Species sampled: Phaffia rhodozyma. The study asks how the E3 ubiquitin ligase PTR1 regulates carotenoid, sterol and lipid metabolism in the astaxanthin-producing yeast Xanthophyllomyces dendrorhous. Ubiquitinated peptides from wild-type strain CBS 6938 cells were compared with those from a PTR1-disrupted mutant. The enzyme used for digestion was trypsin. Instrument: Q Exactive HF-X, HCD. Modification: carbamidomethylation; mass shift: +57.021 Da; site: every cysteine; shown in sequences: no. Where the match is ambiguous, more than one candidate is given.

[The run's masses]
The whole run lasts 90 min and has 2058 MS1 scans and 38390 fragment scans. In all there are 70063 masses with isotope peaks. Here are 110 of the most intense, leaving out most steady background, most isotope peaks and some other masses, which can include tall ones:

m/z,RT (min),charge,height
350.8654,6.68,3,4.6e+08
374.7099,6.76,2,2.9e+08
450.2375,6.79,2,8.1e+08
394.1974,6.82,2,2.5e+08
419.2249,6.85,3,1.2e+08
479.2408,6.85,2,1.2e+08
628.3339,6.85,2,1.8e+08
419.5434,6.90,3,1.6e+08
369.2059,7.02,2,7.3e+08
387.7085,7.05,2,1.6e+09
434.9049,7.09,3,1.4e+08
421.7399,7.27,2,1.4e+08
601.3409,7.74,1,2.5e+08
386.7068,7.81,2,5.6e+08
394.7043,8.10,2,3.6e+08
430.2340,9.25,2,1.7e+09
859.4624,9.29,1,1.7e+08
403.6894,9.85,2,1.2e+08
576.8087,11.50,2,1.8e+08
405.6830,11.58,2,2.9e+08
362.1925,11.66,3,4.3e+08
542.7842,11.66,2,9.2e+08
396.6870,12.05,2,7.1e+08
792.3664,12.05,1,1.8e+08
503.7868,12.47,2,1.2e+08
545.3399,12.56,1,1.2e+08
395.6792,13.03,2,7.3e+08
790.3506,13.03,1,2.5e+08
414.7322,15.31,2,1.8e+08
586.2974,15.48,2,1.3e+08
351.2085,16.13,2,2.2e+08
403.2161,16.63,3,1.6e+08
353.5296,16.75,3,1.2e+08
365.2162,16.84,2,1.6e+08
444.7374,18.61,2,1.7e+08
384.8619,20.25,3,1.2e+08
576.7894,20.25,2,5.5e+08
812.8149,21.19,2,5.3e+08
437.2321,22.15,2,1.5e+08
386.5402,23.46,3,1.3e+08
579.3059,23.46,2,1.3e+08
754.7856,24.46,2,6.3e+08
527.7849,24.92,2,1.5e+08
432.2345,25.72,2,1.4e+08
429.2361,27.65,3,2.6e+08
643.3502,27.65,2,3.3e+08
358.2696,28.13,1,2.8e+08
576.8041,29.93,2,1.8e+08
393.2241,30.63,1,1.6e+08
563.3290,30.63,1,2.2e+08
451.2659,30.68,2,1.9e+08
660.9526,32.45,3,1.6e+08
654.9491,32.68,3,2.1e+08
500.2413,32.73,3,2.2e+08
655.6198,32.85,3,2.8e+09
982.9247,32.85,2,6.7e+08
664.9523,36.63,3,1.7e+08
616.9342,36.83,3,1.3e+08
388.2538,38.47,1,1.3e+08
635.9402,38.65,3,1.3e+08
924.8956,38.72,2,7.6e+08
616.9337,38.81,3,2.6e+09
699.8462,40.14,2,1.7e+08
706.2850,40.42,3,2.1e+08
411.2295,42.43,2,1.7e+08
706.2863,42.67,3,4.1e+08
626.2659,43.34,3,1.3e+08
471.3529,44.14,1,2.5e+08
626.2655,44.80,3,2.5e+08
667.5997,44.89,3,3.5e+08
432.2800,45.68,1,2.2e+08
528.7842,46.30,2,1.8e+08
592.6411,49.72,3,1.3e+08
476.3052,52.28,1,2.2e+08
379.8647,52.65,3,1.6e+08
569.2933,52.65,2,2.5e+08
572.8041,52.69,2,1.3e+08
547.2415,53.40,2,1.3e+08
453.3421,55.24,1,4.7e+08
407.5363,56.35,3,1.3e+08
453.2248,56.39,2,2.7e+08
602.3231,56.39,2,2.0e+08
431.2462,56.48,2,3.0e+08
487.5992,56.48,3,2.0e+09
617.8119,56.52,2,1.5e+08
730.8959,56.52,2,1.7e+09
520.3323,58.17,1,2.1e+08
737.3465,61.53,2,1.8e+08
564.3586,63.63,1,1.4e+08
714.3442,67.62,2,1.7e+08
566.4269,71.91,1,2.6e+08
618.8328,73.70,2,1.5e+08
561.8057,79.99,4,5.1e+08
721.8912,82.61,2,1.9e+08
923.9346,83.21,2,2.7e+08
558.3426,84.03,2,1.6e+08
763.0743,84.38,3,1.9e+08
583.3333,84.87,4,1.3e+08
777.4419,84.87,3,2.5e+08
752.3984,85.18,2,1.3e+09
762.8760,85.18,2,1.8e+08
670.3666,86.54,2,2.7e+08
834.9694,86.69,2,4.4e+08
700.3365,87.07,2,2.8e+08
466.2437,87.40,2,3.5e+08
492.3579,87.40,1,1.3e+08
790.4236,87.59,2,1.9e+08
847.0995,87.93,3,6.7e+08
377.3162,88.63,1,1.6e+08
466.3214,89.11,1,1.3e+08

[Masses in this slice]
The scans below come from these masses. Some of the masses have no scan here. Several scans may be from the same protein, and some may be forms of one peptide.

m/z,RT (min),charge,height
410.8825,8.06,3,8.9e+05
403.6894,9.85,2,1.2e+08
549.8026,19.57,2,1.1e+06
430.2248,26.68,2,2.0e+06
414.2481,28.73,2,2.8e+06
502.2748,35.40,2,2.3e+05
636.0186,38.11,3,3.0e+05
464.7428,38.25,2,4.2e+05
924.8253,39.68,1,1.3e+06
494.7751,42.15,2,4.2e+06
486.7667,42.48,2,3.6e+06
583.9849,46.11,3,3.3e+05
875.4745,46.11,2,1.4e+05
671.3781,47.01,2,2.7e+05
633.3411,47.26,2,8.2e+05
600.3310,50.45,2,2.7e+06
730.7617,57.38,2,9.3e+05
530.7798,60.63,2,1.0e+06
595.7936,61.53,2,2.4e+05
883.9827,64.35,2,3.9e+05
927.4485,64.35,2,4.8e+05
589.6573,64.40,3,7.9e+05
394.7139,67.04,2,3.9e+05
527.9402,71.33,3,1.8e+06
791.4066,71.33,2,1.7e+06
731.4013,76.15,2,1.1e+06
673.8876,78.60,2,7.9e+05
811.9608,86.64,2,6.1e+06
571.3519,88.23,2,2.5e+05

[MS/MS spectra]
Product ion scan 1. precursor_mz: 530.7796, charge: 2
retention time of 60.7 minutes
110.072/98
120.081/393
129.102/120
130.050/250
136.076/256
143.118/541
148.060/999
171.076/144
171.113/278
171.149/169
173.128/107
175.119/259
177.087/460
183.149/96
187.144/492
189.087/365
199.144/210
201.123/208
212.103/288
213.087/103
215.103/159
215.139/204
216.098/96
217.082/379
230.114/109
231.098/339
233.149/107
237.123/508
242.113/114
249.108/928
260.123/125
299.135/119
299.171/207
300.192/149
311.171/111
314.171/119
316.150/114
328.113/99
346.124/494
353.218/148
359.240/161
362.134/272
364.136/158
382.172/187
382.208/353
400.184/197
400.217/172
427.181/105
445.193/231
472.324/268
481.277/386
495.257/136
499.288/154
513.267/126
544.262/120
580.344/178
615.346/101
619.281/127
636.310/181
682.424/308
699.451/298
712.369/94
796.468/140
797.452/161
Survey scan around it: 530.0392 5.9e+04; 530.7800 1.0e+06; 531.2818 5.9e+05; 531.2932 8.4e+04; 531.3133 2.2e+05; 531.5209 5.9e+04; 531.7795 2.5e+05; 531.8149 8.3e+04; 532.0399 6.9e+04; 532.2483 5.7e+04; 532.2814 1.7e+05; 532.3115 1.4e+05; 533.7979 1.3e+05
Proposed peptide: GLQTVVVDTE, probability 0.99
Source protein: 60s ribosomal protein l31 (A0A0F7SMD5, Phaffia rhodozyma)
What each peak is: y1 at 148.060 | y2 at 249.108 | a2 at 143.118 | y3-18 at 346.124 | b5-18 at 481.277 | b4-18 at 382.208 | y2-18 at 231.098 | b2 at 171.113 | y1-18 at 130.050 | y4-18 at 445.193 | b3 at 299.171 | b6-18 at 580.344 | b4 at 400.217 | y3 at 364.136 | b5 at 499.288 | internal TVV at 300.192 | y5-18 at 544.262 | internal VVD at 314.171 | internal VDT at 316.150

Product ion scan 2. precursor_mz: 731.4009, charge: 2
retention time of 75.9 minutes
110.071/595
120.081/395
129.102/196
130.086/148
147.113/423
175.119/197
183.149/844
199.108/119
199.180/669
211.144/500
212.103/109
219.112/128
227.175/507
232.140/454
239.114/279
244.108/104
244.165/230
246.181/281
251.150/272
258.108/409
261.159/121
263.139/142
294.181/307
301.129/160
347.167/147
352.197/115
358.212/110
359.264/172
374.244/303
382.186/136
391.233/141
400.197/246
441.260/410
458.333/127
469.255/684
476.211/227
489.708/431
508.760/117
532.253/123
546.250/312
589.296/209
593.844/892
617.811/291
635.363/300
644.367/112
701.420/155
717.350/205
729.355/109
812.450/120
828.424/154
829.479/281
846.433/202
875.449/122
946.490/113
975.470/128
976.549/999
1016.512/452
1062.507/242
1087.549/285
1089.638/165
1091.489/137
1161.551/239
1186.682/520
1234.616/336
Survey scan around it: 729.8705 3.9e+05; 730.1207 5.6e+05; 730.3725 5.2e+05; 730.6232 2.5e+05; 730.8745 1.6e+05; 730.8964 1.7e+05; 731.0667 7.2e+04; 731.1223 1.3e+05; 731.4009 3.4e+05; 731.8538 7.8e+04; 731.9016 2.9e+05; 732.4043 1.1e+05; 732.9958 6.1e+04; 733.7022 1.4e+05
Proposed peptide: SSTPIFQQDVLVK, probability 0.99
Source protein: Cytochrome b-c1 complex subunit 10, fungi (A0A0F7SWP1, Phaffia rhodozyma)
What each peak is: y8 at 976.549 | y10^2+ at 593.844 | y10 at 1186.682 | y1 at 147.113 | b3-18 at 258.108 | imm F at 120.081 | y11-18^2+ at 635.363 | y2 at 246.181 | y7 at 829.479 | y1-18 at 129.102 | y3 at 359.264 | y9 at 1089.638 | y6 at 701.420 | y1-17 at 130.086 | y4 at 458.333 | y7-17 at 812.450 | y11^2+ at 644.367 | internal PIF at 358.212 | internal PIFQQD at 729.355

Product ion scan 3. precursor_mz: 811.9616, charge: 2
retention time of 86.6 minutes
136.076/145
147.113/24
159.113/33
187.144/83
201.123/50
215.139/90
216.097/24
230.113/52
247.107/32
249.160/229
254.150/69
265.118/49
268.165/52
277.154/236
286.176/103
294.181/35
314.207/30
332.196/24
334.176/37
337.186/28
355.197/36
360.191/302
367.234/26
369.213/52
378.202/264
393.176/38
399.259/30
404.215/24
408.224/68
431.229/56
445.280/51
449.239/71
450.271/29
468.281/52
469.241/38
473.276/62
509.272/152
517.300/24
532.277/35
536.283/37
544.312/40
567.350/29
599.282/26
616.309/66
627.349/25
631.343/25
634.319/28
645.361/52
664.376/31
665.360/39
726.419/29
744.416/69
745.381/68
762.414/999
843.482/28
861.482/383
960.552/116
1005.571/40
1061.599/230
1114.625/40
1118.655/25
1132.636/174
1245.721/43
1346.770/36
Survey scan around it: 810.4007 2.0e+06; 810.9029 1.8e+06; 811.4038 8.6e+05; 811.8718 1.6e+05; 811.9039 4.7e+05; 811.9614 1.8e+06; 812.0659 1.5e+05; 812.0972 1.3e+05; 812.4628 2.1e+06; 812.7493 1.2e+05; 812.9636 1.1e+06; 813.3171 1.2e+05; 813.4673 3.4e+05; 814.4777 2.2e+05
Proposed peptide: LYTLATVVPGVTNFK, probability 0.99
Source protein: 60s ribosomal protein l31 (A0A0F7SMD5, Phaffia rhodozyma)
What each peak is: y7 at 762.414 | y8 at 861.482 | b3-18 at 360.191 | b3 at 378.202 | b2 at 277.154 | y10 at 1061.599 | a2 at 249.160 | y11 at 1132.636 | y4 at 509.272 | imm Y at 136.076 | y9 at 960.552 | internal TLA at 286.176 | internal TL at 215.139 | internal TL-28 at 187.144 | internal YTLA at 449.239 | internal VPG at 254.150 | y3 at 408.224 | y7-17 at 745.381 | internal PGVTNF at 616.309 | b4-18 at 473.276 | b6-18 at 645.361 | internal TLA-18 at 268.165 | internal TV at 201.123 | internal YT at 265.118 | y12 at 1245.721 | b5-18 at 544.312 | y11-18 at 1114.625 | y6 at 665.360 | internal PGVTN at 469.241 | internal PGVT at 355.197 | y13 at 1346.770 | y2 at 294.181 | internal YT-18 at 247.107 | y1 at 147.113 | internal TN at 216.097

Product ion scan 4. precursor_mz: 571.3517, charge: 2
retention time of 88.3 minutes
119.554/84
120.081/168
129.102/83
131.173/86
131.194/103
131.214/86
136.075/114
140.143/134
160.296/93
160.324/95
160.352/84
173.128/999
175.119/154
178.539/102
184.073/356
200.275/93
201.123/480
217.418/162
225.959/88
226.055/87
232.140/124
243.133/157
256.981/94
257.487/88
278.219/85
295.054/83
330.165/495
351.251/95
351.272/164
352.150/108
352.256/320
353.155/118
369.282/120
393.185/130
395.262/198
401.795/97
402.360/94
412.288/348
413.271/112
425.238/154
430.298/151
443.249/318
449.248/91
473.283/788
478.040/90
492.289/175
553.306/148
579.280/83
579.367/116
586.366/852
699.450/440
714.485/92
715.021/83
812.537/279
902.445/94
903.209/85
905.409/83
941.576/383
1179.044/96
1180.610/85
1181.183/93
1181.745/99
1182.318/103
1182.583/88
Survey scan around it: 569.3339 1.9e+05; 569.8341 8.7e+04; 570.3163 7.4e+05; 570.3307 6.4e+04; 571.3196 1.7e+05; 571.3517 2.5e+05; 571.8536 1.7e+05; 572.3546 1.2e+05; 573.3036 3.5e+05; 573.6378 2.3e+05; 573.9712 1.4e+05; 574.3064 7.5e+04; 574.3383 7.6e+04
Proposed peptide: SIELILGALGR, probability 0.99
Source protein: Ribosomal protein s2 (A0A0F7SWJ3, Phaffia rhodozyma)
What each peak is: a2 at 173.128 | y6 at 586.366 | y5 at 473.283 | b3 at 330.165 | b2 at 201.123 | y7 at 699.450 | y9 at 941.576 | b4 at 443.249 | y8 at 812.537 | internal IE at 243.133 | b4-18 at 425.238 | y1 at 175.119 | y2 at 232.140

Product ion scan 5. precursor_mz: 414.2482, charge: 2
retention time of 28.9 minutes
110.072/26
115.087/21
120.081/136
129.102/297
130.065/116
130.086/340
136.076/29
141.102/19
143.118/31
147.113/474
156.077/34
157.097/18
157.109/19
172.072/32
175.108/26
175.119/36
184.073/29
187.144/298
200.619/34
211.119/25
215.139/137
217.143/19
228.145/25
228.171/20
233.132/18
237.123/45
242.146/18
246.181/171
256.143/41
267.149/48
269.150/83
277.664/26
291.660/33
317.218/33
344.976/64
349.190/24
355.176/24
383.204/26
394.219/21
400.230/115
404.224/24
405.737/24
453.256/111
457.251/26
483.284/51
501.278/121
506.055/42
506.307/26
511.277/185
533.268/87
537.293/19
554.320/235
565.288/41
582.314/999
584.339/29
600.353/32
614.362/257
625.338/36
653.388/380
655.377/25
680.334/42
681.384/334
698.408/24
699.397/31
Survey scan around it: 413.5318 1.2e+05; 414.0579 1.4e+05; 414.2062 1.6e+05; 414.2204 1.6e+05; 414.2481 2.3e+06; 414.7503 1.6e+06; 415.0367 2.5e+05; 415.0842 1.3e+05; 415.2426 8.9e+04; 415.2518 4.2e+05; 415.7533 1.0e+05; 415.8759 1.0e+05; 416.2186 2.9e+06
Proposed peptide: RAPWAVK, probability 0.95
Source protein: 60s ribosomal protein l31 (A0A0F7SMD5, Phaffia rhodozyma)
What each peak is: b5 at 582.314 | y1 at 147.113 | a6 at 653.388 | y1-17 at 130.086 | b6 at 681.384 | y1-18 at 129.102 | a5 at 554.320 | b4 at 511.277 | y2 at 246.181 | a4 at 483.284 | b4^2+ at 256.143 | b5-17 at 565.288 | b5^2+ at 291.660 | y3 at 317.218 | y5 at 600.353 | b2-17 at 211.119 | b2 at 228.145 | precursor-17^2+ at 405.737 | internal APW at 355.176 | y2-18 at 228.171

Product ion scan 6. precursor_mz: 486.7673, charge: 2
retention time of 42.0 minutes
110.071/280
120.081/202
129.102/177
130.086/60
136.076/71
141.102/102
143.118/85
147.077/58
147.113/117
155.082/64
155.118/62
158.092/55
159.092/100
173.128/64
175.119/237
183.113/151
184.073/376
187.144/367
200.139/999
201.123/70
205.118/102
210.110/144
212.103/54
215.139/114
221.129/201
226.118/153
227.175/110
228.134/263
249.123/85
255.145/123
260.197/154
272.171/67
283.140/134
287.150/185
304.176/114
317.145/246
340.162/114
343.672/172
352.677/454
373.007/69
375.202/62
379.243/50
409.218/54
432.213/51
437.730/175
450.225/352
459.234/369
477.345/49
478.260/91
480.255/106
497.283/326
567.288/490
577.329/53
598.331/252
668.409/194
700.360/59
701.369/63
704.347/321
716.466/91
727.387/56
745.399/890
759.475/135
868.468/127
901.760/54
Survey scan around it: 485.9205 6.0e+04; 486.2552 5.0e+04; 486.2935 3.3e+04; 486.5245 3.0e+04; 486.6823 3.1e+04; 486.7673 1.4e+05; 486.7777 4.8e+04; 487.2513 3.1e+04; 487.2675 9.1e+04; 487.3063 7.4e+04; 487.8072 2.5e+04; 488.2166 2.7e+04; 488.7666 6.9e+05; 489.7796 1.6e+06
Proposed peptide: NIFTPQPR, probability 0.99
Source protein: Cytochrome b-c1 complex subunit 10, fungi (A0A0F7SWP1, Phaffia rhodozyma)
What each peak is: a2 at 200.139 | y6 at 745.399 | y4 at 497.283 | b2 at 228.134 | y5 at 598.331 | y1 at 175.119 | imm F at 120.081 | y2-17 at 255.145 | y4-17 at 480.255 | y2 at 272.171 | b3 at 375.202 | y6-18 at 727.387 | y1-17 at 158.092

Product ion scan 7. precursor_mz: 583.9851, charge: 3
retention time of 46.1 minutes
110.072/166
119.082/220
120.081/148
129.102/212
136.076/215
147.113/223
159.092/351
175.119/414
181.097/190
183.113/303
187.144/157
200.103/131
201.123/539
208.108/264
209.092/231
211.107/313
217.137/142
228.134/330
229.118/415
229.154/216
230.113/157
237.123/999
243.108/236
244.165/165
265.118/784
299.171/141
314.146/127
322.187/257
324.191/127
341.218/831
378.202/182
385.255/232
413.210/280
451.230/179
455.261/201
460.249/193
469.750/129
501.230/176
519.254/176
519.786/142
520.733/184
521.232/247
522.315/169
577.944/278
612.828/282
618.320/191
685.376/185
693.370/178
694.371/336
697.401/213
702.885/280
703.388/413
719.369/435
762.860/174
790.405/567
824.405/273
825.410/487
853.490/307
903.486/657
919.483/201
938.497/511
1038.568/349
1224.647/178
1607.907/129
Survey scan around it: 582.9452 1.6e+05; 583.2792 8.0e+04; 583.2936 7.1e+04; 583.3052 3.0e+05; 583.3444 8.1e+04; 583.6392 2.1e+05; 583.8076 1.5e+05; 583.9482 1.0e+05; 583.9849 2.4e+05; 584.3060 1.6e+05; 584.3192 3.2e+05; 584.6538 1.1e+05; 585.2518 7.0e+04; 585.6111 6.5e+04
Proposed peptide: LNQAVWGQGVK[GG]NPPK, probability 0.99
Source protein: 60s ribosomal protein l31 (A0A0F7SMD5, Phaffia rhodozyma)
What each peak is: y3 at 341.218 | imm W at 159.092 | y9 at 1038.568 | b6-18 at 694.371 | b2 at 228.134 | b2-17 at 211.107 | y7 at 853.490 | y10^2+ at 612.828 | internal GQG at 243.108 | y1 at 147.113 | y5 at 697.401 | y1-18 at 129.102 | y4 at 455.261 | y10 at 1224.647 | y2 at 244.165 | y9^2+ at 519.786 | internal QAV at 299.171 | y3-17 at 324.191 | internal NQA at 314.146
Looks chimeric with: TYLATVTENR, 2+, precursor 584.30. Ions: y1 at 175.119 | b2 at 265.118 | b3 at 378.202 | y4 at 519.254 | y5 at 618.320 | y6 at 719.369 | y7 at 790.405 | y8 at 903.486

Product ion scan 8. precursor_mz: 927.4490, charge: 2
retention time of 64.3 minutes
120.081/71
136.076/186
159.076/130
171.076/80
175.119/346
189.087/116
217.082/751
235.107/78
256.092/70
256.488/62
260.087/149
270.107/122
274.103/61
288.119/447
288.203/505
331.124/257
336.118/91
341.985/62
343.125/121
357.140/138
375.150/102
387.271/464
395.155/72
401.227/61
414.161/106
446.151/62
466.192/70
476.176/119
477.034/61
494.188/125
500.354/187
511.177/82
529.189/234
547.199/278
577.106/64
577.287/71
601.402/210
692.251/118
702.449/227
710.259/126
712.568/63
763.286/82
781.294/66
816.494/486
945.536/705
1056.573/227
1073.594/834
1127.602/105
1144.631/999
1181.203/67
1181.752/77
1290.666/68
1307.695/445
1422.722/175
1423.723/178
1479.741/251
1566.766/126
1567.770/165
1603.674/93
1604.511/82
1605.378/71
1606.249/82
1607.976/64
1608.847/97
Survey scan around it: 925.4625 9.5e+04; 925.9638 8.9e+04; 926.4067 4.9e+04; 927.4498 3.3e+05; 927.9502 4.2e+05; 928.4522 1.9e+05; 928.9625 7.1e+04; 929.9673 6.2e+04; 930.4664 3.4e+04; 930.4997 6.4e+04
Proposed peptide: TDASGDYAQENTTLVLR, probability 0.99
Source protein: Uncharacterized conserved protein (A0A0F7SPU2, Phaffia rhodozyma)
What each peak is: y10 at 1144.631 | y9 at 1073.594 | b2 at 217.082 | y8 at 945.536 | y2 at 288.203 | y7 at 816.494 | y3 at 387.271 | b3 at 288.119 | y11 at 1307.695 | y1 at 175.119 | b6 at 547.199 | internal DASG at 331.124 | y13 at 1479.741 | b6-18 at 529.189 | y9-17 at 1056.573 | y6 at 702.449 | y5 at 601.402 | y4 at 500.354 | imm Y at 136.076 | y12 iso1 at 1423.723 | y12 at 1422.722 | y14 iso1 at 1567.770 | internal SGD at 260.087 | b4-18 at 357.140 | internal AS at 159.076 | b7 at 710.259 | y14 at 1566.766 | b3-18 at 270.107 | b7-18 at 692.251 | a2 at 189.087 | b5-18 at 414.161 | y10-17 at 1127.602 | b4 at 375.150 | internal GDY at 336.118 | b8-18 at 763.286 | internal YA at 235.107 | internal DAS-18 at 256.092 | y11-17 at 1290.666 | b8 at 781.294 | internal DAS at 274.103

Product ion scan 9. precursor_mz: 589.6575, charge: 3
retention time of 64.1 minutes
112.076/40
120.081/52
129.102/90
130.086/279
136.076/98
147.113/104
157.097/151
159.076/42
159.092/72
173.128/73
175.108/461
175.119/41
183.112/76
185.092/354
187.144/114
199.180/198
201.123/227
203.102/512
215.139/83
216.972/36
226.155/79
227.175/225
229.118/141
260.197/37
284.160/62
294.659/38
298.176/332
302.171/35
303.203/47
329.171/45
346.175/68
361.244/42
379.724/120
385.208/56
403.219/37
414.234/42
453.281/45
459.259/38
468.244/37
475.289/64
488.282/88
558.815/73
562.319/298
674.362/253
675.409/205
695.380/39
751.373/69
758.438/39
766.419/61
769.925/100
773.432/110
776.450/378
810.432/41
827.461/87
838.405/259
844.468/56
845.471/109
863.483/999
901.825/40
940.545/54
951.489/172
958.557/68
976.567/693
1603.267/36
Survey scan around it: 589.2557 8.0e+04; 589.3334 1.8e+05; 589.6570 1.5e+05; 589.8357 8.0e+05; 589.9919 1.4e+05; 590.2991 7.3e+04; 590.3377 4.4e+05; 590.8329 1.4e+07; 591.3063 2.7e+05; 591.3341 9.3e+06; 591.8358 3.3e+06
Proposed peptide: IDPK[GG]LNQAVWGQGVK, probability 0.99
Source protein: 60s ribosomal protein l31 (A0A0F7SMD5, Phaffia rhodozyma)
What each peak is: a3 at 298.176 | y1-17 at 130.086 | y6 at 674.362 | a2 at 201.123 | b2 at 229.118 | y7 at 773.432 | y1 at 147.113 | y13^2+ at 769.925 | y1-18 at 129.102 | y5 at 488.282 | imm W at 159.092 | internal PK[GG]LNQA at 766.419 | y8 at 844.468 | y3 at 303.203 | internal PK[GG]L at 453.281 | y6-17^2+ at 329.171 | y4-17 at 414.234 | internal PK[GG]LNQ at 695.380
Looks chimeric with: LLISYPASTGR, 2+, precursor 589.33. Ions: y1 at 175.119 | b2 at 227.175 | y7 at 751.373 | y8 at 838.405 | b8 at 845.471 | y9 at 951.489

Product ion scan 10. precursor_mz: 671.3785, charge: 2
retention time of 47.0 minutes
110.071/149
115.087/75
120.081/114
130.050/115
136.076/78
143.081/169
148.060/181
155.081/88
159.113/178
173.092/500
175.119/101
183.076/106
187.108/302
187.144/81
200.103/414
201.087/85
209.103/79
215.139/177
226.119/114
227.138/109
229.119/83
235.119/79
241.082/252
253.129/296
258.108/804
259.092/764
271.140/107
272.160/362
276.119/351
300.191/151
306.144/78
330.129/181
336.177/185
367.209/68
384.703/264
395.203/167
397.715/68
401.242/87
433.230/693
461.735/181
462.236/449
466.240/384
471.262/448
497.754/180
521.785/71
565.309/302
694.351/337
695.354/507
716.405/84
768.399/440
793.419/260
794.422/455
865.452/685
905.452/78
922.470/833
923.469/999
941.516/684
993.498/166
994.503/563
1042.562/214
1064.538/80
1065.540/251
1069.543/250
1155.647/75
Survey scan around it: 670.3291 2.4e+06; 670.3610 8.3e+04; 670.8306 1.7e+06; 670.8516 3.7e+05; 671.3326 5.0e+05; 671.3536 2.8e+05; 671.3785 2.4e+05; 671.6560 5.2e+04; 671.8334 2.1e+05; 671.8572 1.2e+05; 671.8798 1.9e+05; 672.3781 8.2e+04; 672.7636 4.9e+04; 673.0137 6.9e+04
Proposed peptide: SVITPQLQQTAR, probability 0.90
Source protein: Mitochondrial zinc maintenance protein 1, mitochondrial (A0A0F7SJB7, Phaffia rhodozyma)
What each peak is: y8 at 941.516 | y8^2+ at 471.262 | b2 at 187.108 | y9 at 1042.562 | a2 at 159.113 | b3 at 300.191 | y1 at 175.119 | b4 at 401.242 | y6 at 716.405 | y10 at 1155.647 | y9^2+ at 521.785

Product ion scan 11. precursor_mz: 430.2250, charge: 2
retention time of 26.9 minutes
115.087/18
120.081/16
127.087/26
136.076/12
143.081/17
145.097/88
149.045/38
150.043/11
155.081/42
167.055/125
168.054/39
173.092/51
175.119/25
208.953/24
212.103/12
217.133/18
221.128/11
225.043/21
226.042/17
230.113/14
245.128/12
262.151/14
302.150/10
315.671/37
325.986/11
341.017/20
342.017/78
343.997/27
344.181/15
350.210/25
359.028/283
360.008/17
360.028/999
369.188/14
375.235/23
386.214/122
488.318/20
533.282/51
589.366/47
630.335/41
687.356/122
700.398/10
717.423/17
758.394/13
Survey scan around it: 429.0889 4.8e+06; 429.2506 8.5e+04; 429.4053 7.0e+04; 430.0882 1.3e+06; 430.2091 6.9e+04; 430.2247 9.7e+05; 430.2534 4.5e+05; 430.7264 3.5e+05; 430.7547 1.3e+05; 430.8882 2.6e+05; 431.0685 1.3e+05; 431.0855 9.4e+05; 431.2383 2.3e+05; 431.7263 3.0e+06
Proposed peptide: TAGPFPNR, probability 0.99
Source protein: Mitochondrial zinc maintenance protein 1, mitochondrial (A0A0F7SJB7, Phaffia rhodozyma)
What each peak is: y6 at 687.356 | y3 at 386.214 | a2 at 145.097 | y4 at 533.282 | b2 at 173.092 | b2-18 at 155.081 | y5 at 630.335 | y5^2+ at 315.671 | y1 at 175.119 | imm F at 120.081 | y6^2+ at 344.181 | b3 at 230.113 | y3-17 at 369.188 | y7 at 758.394 | b3-18 at 212.103 | internal GPF at 302.150
Looks chimeric with: AAQTILSR, 2+, precursor 430.25. Ions: b2 at 143.081 | y2 at 262.151 | y3 at 375.235 | y4 at 488.318 | y5 at 589.366 | y6 at 717.423

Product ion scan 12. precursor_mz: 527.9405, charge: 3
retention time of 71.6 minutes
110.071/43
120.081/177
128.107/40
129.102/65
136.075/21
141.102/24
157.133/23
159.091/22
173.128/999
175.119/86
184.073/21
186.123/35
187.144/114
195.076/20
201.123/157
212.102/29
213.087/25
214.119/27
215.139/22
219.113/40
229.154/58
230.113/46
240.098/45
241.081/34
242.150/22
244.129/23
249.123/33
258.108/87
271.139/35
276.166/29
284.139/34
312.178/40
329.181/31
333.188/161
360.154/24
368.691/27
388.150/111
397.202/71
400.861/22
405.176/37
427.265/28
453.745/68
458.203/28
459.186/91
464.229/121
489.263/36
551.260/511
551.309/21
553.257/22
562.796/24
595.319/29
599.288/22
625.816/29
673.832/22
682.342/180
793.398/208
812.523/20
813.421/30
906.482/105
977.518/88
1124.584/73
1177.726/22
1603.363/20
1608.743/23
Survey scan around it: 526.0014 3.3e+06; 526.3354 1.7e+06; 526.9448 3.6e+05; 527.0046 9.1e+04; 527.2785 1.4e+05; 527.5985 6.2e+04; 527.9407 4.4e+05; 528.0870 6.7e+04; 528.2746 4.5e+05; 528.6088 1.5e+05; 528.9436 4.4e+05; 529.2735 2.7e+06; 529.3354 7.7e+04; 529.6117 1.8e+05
Proposed peptide: SIQEFALK[GG]SMGTR, probability 0.99
Source protein: 60s ribosomal protein l31 (A0A0F7SMD5, Phaffia rhodozyma)
What each peak is: a2 at 173.128 | y5 at 551.260 | y6 at 793.398 | y11-18^2+ at 682.342 | imm F at 120.081 | y3 at 333.188 | b2 at 201.123 | y4 at 464.229 | y7 at 906.482 | y8 at 977.518 | internal QE at 258.108 | y1 at 175.119 | y9 at 1124.584 | y6^2+ at 397.202 | y7^2+ at 453.745 | internal QE-28 at 230.113 | internal QE-18 at 240.098 | internal FA at 219.113 | internal QEF at 405.176 | y8^2+ at 489.263 | b3 at 329.181 | y2 at 276.166 | internal ALK[GG] at 427.265 | y9^2+ at 562.796 | internal IQ at 242.150

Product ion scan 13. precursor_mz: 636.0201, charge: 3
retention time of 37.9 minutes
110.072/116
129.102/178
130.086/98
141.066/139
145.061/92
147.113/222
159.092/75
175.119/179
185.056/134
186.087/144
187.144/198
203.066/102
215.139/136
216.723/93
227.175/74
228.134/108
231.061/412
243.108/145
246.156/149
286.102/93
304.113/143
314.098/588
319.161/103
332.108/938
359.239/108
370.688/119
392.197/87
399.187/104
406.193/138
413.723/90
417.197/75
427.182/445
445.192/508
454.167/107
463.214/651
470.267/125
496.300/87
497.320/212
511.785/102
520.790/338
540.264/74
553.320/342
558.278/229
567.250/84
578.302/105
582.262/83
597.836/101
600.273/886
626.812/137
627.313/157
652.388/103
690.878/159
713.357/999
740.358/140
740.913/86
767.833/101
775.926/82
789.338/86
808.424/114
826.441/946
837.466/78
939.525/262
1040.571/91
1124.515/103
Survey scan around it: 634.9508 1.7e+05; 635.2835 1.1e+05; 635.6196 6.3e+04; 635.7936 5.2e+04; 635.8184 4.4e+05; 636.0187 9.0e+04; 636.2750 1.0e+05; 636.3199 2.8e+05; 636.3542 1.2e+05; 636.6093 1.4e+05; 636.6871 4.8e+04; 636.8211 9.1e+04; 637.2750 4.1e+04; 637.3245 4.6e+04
Compared with scan 7, the neutral mass is about 156.11 Da heavier. Recurring here: scan 7's b2. Shifted by that mass, divided by the ion's charge: that scan's y3 to 497.320 (y4 here), y9^2+ to 597.836 (y10^2+ here), y10^2+ to 690.878 (y11^2+ here).
Proposed peptide: LNQAVWGQGVK[GG]NPPKR, probability 0.85; or LNQAVWGQGVKNPPK[GG]R, probability 0.05
Source protein: 60s ribosomal protein l31 (A0A0F7SMD5, Phaffia rhodozyma)
What each peak is for the first candidate: y4 at 497.320 | y1 at 175.119 | y11^2+ at 690.878 | b2 at 228.134 | y10^2+ at 597.836 | y13^2+ at 775.926 | imm W at 159.092
Looks chimeric with: DDTLLLHGSGDK, 2+, precursor 635.82. Ions: y1 at 147.113 | b2 at 231.061 | y3 at 319.161 | b3 at 332.108 | y4 at 406.193 | b4 at 445.192 | y5 at 463.214 | b5 at 558.278 | y6 at 600.273 | y7 at 713.357 | b7 at 808.424 | y8 at 826.441 | y9 at 939.525 | y10 at 1040.571 | b11 at 1124.515

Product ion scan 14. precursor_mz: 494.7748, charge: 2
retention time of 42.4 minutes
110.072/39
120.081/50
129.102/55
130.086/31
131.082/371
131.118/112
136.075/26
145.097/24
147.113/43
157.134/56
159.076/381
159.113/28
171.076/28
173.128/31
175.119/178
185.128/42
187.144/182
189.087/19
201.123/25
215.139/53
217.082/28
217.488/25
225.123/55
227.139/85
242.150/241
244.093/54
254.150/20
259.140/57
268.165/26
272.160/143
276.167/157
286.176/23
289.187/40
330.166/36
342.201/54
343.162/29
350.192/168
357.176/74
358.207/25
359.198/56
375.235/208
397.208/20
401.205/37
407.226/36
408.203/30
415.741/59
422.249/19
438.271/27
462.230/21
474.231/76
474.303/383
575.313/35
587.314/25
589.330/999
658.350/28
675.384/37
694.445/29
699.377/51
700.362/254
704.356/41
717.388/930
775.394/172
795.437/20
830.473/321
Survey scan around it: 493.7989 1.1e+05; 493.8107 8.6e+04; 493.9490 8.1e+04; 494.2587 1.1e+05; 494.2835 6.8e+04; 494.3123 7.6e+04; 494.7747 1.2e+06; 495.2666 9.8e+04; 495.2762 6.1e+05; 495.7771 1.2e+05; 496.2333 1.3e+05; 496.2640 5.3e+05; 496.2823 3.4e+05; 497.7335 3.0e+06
Proposed peptide: SALQDVVTR, probability 0.99
Source protein: 60s ribosomal protein l31 (A0A0F7SMD5, Phaffia rhodozyma)
What each peak is: y5 at 589.330 | y6 at 717.388 | y4 at 474.303 | b2 at 159.076 | a2 at 131.082 | y7 at 830.473 | y6-17 at 700.362 | internal LQ at 242.150 | y3 at 375.235 | y1 at 175.119 | y6-18^2+ at 350.192 | y2 at 276.167 | b3 at 272.160 | internal LQD at 357.176 | y7^2+ at 415.741 | y2-17 at 259.140 | y6^2+ at 359.198 | internal AL-28 at 157.134 | internal QD at 244.093 | y6-18 at 699.377 | internal AL at 185.128 | y7-17^2+ at 407.226 | internal VT-28 at 173.128 | internal QDV at 343.162 | y3-17 at 358.207 | internal VT at 201.123 | b3-18 at 254.150

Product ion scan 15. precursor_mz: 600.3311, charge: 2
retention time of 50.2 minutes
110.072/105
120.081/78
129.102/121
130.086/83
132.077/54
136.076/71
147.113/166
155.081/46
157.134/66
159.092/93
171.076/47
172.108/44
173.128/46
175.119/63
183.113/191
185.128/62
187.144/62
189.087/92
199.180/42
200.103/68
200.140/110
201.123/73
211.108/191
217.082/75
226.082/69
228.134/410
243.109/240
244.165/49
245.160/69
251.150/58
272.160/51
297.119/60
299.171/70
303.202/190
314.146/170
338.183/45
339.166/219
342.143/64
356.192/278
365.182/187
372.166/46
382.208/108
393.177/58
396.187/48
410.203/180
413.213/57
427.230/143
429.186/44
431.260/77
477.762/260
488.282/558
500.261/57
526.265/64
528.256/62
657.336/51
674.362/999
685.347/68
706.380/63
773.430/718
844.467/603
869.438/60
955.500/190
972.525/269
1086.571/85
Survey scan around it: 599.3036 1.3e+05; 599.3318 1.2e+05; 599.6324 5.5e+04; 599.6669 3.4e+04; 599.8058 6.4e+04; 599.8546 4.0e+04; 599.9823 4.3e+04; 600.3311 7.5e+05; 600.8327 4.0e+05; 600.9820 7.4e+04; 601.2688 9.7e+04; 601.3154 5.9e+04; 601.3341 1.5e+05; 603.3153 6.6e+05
Against scan 7, the neutral mass is about 550.29 Da lighter. Shared peaks include that scan's b2 and y1. Shifted by that mass: that scan's y7 to 303.202 (y3 here), y9 to 488.282 (y5 here), y10 to 674.362 (y6 here).
Proposed peptide: LNQAVWGQGVK, probability 0.99
Source protein: 60s ribosomal protein l31 (A0A0F7SMD5, Phaffia rhodozyma)
What each peak is: y6 at 674.362 | y7 at 773.430 | y8 at 844.467 | y5 at 488.282 | b2 at 228.134 | b3 at 356.192 | y9 at 972.525 | internal NQ at 243.109 | b3-17 at 339.166 | b2-17 at 211.108 | y3 at 303.202 | y9-17 at 955.500 | b4-17 at 410.203 | internal NQA at 314.146 | y1 at 147.113 | b4 at 427.230 | y1-18 at 129.102 | a2 at 200.140 | imm W at 159.092 | y10 at 1086.571 | y1-17 at 130.086 | y4 at 431.260 | internal QAV at 299.171 | internal QA at 200.103 | internal NQAV at 413.213 | y6-17 at 657.336 | internal WGQ at 372.166 | b3-18 at 338.183 | internal WGQG at 429.186 | internal QA-28 at 172.108

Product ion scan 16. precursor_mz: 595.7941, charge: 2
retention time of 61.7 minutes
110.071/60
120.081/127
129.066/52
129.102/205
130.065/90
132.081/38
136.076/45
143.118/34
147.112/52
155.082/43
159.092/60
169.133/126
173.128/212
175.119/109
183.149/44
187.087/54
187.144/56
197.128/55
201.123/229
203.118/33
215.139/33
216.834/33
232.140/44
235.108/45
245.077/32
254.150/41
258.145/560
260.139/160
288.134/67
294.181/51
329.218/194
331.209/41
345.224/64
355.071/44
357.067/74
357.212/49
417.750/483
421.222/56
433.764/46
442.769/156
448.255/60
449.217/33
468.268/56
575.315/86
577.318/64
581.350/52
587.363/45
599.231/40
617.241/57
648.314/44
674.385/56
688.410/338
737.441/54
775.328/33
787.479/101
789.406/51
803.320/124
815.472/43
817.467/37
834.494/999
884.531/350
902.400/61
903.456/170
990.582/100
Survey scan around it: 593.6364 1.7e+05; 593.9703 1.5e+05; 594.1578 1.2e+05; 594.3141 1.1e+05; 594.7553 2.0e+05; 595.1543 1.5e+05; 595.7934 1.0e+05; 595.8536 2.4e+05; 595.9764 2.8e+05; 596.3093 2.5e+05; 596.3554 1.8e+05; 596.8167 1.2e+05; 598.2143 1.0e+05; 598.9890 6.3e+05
Proposed peptide: TWNDVGELTR, probability 0.85; or none of these, probability 0.15
Source protein: tRNA-dihydrouridine synthase (A0A0F7SQJ7, Phaffia rhodozyma)
What each peak is: y8 at 903.456 | a2 at 260.139 | y1 at 175.119 | y5 at 575.315 | b2 at 288.134 | imm W at 159.092 | y6 at 674.385 | y7 at 789.406

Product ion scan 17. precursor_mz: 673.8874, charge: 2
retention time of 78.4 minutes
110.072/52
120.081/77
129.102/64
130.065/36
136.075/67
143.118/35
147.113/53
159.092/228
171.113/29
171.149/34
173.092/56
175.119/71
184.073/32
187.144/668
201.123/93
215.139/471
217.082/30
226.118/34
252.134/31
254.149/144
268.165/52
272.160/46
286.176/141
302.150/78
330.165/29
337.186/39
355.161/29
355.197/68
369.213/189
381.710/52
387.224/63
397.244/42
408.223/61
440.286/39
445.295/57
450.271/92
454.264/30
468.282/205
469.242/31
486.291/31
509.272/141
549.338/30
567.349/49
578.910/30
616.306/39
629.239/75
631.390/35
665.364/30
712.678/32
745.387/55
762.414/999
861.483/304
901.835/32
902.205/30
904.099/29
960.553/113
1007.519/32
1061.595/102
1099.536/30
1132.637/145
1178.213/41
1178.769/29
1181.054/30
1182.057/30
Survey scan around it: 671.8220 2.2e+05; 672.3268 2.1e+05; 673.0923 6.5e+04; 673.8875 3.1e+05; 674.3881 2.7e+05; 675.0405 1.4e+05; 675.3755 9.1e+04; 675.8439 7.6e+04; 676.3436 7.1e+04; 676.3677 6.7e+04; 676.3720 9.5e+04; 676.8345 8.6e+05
Relative to scan 3, the neutral mass is about 276.15 Da lighter. Shared peaks include that scan's y3, y4, y6, y7, y8, y9, y10 and y11.
Proposed peptide: TLATVVPGVTNFK, probability 0.99
Source protein: 60s ribosomal protein l31 (A0A0F7SMD5, Phaffia rhodozyma)
What each peak is: y7 at 762.414 | a2 at 187.144 | b2 at 215.139 | y8 at 861.483 | b5-18 at 468.282 | b4-18 at 369.213 | y11 at 1132.637 | internal VPG at 254.149 | b3 at 286.176 | y4 at 509.272 | y9 at 960.553 | y10 at 1061.595 | internal TV at 201.123 | imm F at 120.081 | internal PGVT at 355.197 | y1-18 at 129.102 | b4 at 387.224 | y3 at 408.223 | internal AT at 173.092 | y7-17 at 745.387 | y1 at 147.113 | b3-18 at 268.165 | y7^2+ at 381.710 | b6-18 at 567.349 | internal ATV at 272.160 | internal TVVP at 397.244 | internal PGVTNF at 616.306 | internal PGVTN at 469.242 | b5 at 486.291 | y6 at 665.364

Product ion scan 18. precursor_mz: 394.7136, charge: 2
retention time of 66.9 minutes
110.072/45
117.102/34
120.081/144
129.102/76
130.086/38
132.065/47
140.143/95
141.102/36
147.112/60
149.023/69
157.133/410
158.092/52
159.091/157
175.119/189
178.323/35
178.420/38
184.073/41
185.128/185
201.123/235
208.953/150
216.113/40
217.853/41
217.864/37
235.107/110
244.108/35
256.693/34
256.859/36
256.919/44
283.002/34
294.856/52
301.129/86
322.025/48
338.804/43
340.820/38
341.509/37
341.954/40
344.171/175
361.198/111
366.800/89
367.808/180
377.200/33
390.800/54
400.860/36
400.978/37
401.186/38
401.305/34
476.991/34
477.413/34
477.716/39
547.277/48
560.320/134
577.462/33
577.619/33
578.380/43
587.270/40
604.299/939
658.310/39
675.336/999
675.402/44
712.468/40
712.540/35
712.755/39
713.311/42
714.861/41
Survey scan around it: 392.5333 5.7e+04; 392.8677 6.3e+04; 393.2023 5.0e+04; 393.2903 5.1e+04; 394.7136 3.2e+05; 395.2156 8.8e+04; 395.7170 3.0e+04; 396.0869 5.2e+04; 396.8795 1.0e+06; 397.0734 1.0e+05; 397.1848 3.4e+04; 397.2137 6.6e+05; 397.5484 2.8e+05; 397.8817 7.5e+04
Proposed peptide: no peptide assigned

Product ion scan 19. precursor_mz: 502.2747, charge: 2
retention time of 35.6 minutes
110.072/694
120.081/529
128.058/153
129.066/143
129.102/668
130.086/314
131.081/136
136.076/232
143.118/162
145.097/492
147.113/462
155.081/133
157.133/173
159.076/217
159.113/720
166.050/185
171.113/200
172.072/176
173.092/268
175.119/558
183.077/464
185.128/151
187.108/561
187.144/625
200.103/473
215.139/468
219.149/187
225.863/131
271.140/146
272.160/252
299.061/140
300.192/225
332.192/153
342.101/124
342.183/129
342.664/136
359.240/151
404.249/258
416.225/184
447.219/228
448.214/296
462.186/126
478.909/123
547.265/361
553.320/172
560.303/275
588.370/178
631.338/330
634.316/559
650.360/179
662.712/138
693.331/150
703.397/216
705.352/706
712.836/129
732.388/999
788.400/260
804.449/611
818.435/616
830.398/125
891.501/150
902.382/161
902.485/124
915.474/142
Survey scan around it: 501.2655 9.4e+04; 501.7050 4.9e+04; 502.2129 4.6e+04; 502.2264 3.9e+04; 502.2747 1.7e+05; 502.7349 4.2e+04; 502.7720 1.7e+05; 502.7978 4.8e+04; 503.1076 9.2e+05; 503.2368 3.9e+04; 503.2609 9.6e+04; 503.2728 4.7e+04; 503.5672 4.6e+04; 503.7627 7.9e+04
Proposed peptide: TGITALDNAK, probability 0.99
Source protein: alkaline phosphatase (A0A0F7SJ89, Phaffia rhodozyma)
What each peak is: y7 at 732.388 | y1-18 at 129.102 | y1 at 147.113 | y6 at 631.338 | y1-17 at 130.086 | y5 at 560.303 | b3 at 272.160 | y4 at 447.219 | b2 at 159.076 | y3 at 332.192 | a2 at 131.081 | y9 at 902.485

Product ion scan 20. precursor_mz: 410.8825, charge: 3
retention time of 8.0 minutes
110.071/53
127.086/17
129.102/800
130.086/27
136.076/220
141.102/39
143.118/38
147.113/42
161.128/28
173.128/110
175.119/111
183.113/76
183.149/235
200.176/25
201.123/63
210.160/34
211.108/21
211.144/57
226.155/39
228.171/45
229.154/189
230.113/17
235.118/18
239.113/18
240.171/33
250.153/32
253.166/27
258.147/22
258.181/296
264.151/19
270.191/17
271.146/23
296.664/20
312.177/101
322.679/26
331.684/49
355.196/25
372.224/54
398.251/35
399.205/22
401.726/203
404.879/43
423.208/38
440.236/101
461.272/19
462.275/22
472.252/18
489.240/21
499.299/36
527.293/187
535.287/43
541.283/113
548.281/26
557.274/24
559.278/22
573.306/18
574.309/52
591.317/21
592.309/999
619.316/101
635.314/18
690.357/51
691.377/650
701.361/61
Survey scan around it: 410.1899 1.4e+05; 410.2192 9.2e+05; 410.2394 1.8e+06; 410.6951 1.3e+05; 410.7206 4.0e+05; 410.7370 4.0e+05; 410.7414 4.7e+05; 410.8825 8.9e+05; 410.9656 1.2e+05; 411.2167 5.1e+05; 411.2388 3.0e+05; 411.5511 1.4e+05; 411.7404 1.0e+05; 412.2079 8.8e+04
Proposed peptide: LRQEYTQHR, probability 0.99
Source protein: Mitochondrial zinc maintenance protein 1, mitochondrial (A0A0F7SJB7, Phaffia rhodozyma)
What each peak is: imm Y at 136.076 | b4 at 527.293 | y4 at 541.283 | y1 at 175.119 | y3 at 440.236 | y2 at 312.177 | imm H at 110.071 | b5 at 690.357 | precursor-18^3+ at 404.879 | y3-17 at 423.208 | a4 at 499.299 | b3 at 398.251 | b2-17 at 253.166 | y4^2+ at 271.146 | y8^2+ at 559.278 | b4^2+ at 264.151 | b2-17^2+ at 127.086 | b2 at 270.191

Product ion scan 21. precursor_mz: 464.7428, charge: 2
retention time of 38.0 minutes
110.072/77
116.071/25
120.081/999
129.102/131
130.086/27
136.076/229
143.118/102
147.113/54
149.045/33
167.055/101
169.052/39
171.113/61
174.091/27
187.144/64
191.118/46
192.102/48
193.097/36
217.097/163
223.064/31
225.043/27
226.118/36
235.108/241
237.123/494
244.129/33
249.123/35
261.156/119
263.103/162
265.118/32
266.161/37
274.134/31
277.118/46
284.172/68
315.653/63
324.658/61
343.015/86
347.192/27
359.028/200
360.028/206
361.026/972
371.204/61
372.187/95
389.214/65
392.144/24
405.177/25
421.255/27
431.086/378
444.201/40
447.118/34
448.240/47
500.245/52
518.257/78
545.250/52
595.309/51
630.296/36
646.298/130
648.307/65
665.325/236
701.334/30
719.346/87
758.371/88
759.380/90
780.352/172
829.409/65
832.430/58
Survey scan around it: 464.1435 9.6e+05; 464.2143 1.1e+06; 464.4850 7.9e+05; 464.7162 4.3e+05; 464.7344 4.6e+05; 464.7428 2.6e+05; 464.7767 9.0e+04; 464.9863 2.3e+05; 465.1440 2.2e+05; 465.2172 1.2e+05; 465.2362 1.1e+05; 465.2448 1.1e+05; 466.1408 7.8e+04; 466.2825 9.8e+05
Proposed peptide: VAYFTAEK, probability 0.99
Source protein: Cytochrome b-c1 complex subunit 10, fungi (A0A0F7SWP1, Phaffia rhodozyma)
What each peak is: imm F at 120.081 | imm Y at 136.076 | y1-18 at 129.102 | a2 at 143.118 | y6 at 758.371 | y7 at 829.409 | b2 at 171.113 | y1 at 147.113 | y5 at 595.309 | y4 at 448.240 | y1-17 at 130.086 | y3 at 347.192
Looks chimeric with: FDFEQNK, 2+, precursor 464.21. Ions: y2 at 261.156 | b2 at 263.103 | y3 at 389.214 | y4 at 518.257 | y5 at 665.325 | y6 at 780.352

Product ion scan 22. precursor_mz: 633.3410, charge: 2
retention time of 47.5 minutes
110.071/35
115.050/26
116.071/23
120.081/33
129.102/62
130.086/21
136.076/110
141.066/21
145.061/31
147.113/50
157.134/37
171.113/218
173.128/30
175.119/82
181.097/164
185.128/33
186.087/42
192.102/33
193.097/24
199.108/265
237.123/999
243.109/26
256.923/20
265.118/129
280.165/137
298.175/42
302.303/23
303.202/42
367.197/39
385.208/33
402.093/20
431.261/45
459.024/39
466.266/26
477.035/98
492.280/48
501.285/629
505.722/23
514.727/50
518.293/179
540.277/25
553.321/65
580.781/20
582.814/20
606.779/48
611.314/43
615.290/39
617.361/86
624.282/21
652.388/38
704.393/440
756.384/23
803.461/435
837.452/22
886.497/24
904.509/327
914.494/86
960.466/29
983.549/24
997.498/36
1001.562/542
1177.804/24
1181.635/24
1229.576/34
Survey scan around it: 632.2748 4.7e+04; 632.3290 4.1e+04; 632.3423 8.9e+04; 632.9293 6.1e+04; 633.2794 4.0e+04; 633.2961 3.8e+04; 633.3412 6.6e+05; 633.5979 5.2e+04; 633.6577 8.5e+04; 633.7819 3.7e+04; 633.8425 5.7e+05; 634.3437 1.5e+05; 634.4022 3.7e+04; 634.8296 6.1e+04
Proposed peptide: TYPTVSVSQGVK, probability 0.99
Source protein: Actin-related protein-Arp5p (A0A0F7SHS5, Phaffia rhodozyma)
What each peak is: a2 at 237.123 | y10^2+ at 501.285 | y10 at 1001.562 | y7 at 704.393 | y8 at 803.461 | y9 at 904.509 | internal PT at 199.108 | internal PT-28 at 171.113 | y5 at 518.293 | internal PT-18 at 181.097 | internal PTV-18 at 280.165 | b2 at 265.118 | imm Y at 136.076 | y6 at 617.361 | y1-18 at 129.102 | y1 at 147.113 | y10-18^2+ at 492.280 | y4 at 431.261 | y3 at 303.202 | internal PTV at 298.175 | internal QG at 186.087 | internal PTVS at 385.208 | y10-18 at 983.549 | y9-18 at 886.497 | y1-17 at 130.086 | y11^2+ at 582.814

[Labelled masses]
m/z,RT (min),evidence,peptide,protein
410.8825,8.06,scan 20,LRQEYTQHR,"Mitochondrial zinc maintenance protein 1, mitochondrial (A0A0F7SJB7)"
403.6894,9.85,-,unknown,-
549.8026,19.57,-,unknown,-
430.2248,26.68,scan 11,TAGPFPNR,"Mitochondrial zinc maintenance protein 1, mitochondrial (A0A0F7SJB7)"
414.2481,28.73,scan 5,RAPWAVK,60s ribosomal protein l31 (A0A0F7SMD5)
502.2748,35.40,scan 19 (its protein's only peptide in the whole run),TGITALDNAK,alkaline phosphatase (A0A0F7SJ89) (rests on one peptide)
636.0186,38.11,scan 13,LNQAVWGQGVK[GG]NPPKR (site uncertain),60s ribosomal protein l31 (A0A0F7SMD5)
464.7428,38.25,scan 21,VAYFTAEK,"Cytochrome b-c1 complex subunit 10, fungi (A0A0F7SWP1)"
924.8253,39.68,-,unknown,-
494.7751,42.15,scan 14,SALQDVVTR,60s ribosomal protein l31 (A0A0F7SMD5)
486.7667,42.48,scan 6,NIFTPQPR,"Cytochrome b-c1 complex subunit 10, fungi (A0A0F7SWP1)"
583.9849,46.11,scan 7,LNQAVWGQGVK[GG]NPPK,60s ribosomal protein l31 (A0A0F7SMD5)
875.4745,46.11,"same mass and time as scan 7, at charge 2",LNQAVWGQGVK[GG]NPPK,60s ribosomal protein l31 (A0A0F7SMD5)
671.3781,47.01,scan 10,SVITPQLQQTAR,"Mitochondrial zinc maintenance protein 1, mitochondrial (A0A0F7SJB7)"
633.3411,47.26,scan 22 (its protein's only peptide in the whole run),TYPTVSVSQGVK,Actin-related protein-Arp5p (A0A0F7SHS5) (rests on one peptide)
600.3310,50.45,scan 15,LNQAVWGQGVK,60s ribosomal protein l31 (A0A0F7SMD5)
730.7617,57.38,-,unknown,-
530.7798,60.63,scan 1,GLQTVVVDTE,60s ribosomal protein l31 (A0A0F7SMD5)
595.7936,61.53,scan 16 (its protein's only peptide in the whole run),TWNDVGELTR,tRNA-dihydrouridine synthase (A0A0F7SQJ7) (rests on one peptide)
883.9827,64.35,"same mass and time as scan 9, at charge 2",IDPK[GG]LNQAVWGQGVK,60s ribosomal protein l31 (A0A0F7SMD5)
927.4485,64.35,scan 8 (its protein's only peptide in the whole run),TDASGDYAQENTTLVLR,Uncharacterized conserved protein (A0A0F7SPU2) (rests on one peptide)
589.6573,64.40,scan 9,IDPK[GG]LNQAVWGQGVK,60s ribosomal protein l31 (A0A0F7SMD5)
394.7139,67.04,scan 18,unknown,-
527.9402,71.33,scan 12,SIQEFALK[GG]SMGTR,60s ribosomal protein l31 (A0A0F7SMD5)
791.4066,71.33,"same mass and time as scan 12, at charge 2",SIQEFALK[GG]SMGTR,60s ribosomal protein l31 (A0A0F7SMD5)
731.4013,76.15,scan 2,SSTPIFQQDVLVK,"Cytochrome b-c1 complex subunit 10, fungi (A0A0F7SWP1)"
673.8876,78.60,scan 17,TLATVVPGVTNFK,60s ribosomal protein l31 (A0A0F7SMD5)
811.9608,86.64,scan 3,LYTLATVVPGVTNFK,60s ribosomal protein l31 (A0A0F7SMD5)
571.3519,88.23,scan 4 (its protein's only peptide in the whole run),SIELILGALGR,Ribosomal protein s2 (A0A0F7SWJ3) (rests on one peptide)

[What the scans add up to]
- Scans 1, 3, 5, 7, 9, 12, 13, 14, 15 and 17: 10 peptides of 60s ribosomal protein l31 (A0A0F7SMD5, Phaffia rhodozyma). These scans cover residues 73-81, 99-118, 122-141 and 160-184 of its 184 residues.
- Scans 2, 6 and 21: 3 peptides of Cytochrome b-c1 complex subunit 10, fungi (A0A0F7SWP1, Phaffia rhodozyma). These scans cover residues 4-19 and 43-55 of its 74 residues.
- Scans 10, 11 and 20: 3 peptides of Mitochondrial zinc maintenance protein 1, mitochondrial (A0A0F7SJB7, Phaffia rhodozyma). These scans cover residues 2-13, 41-49 and 116-123 of its 138 residues.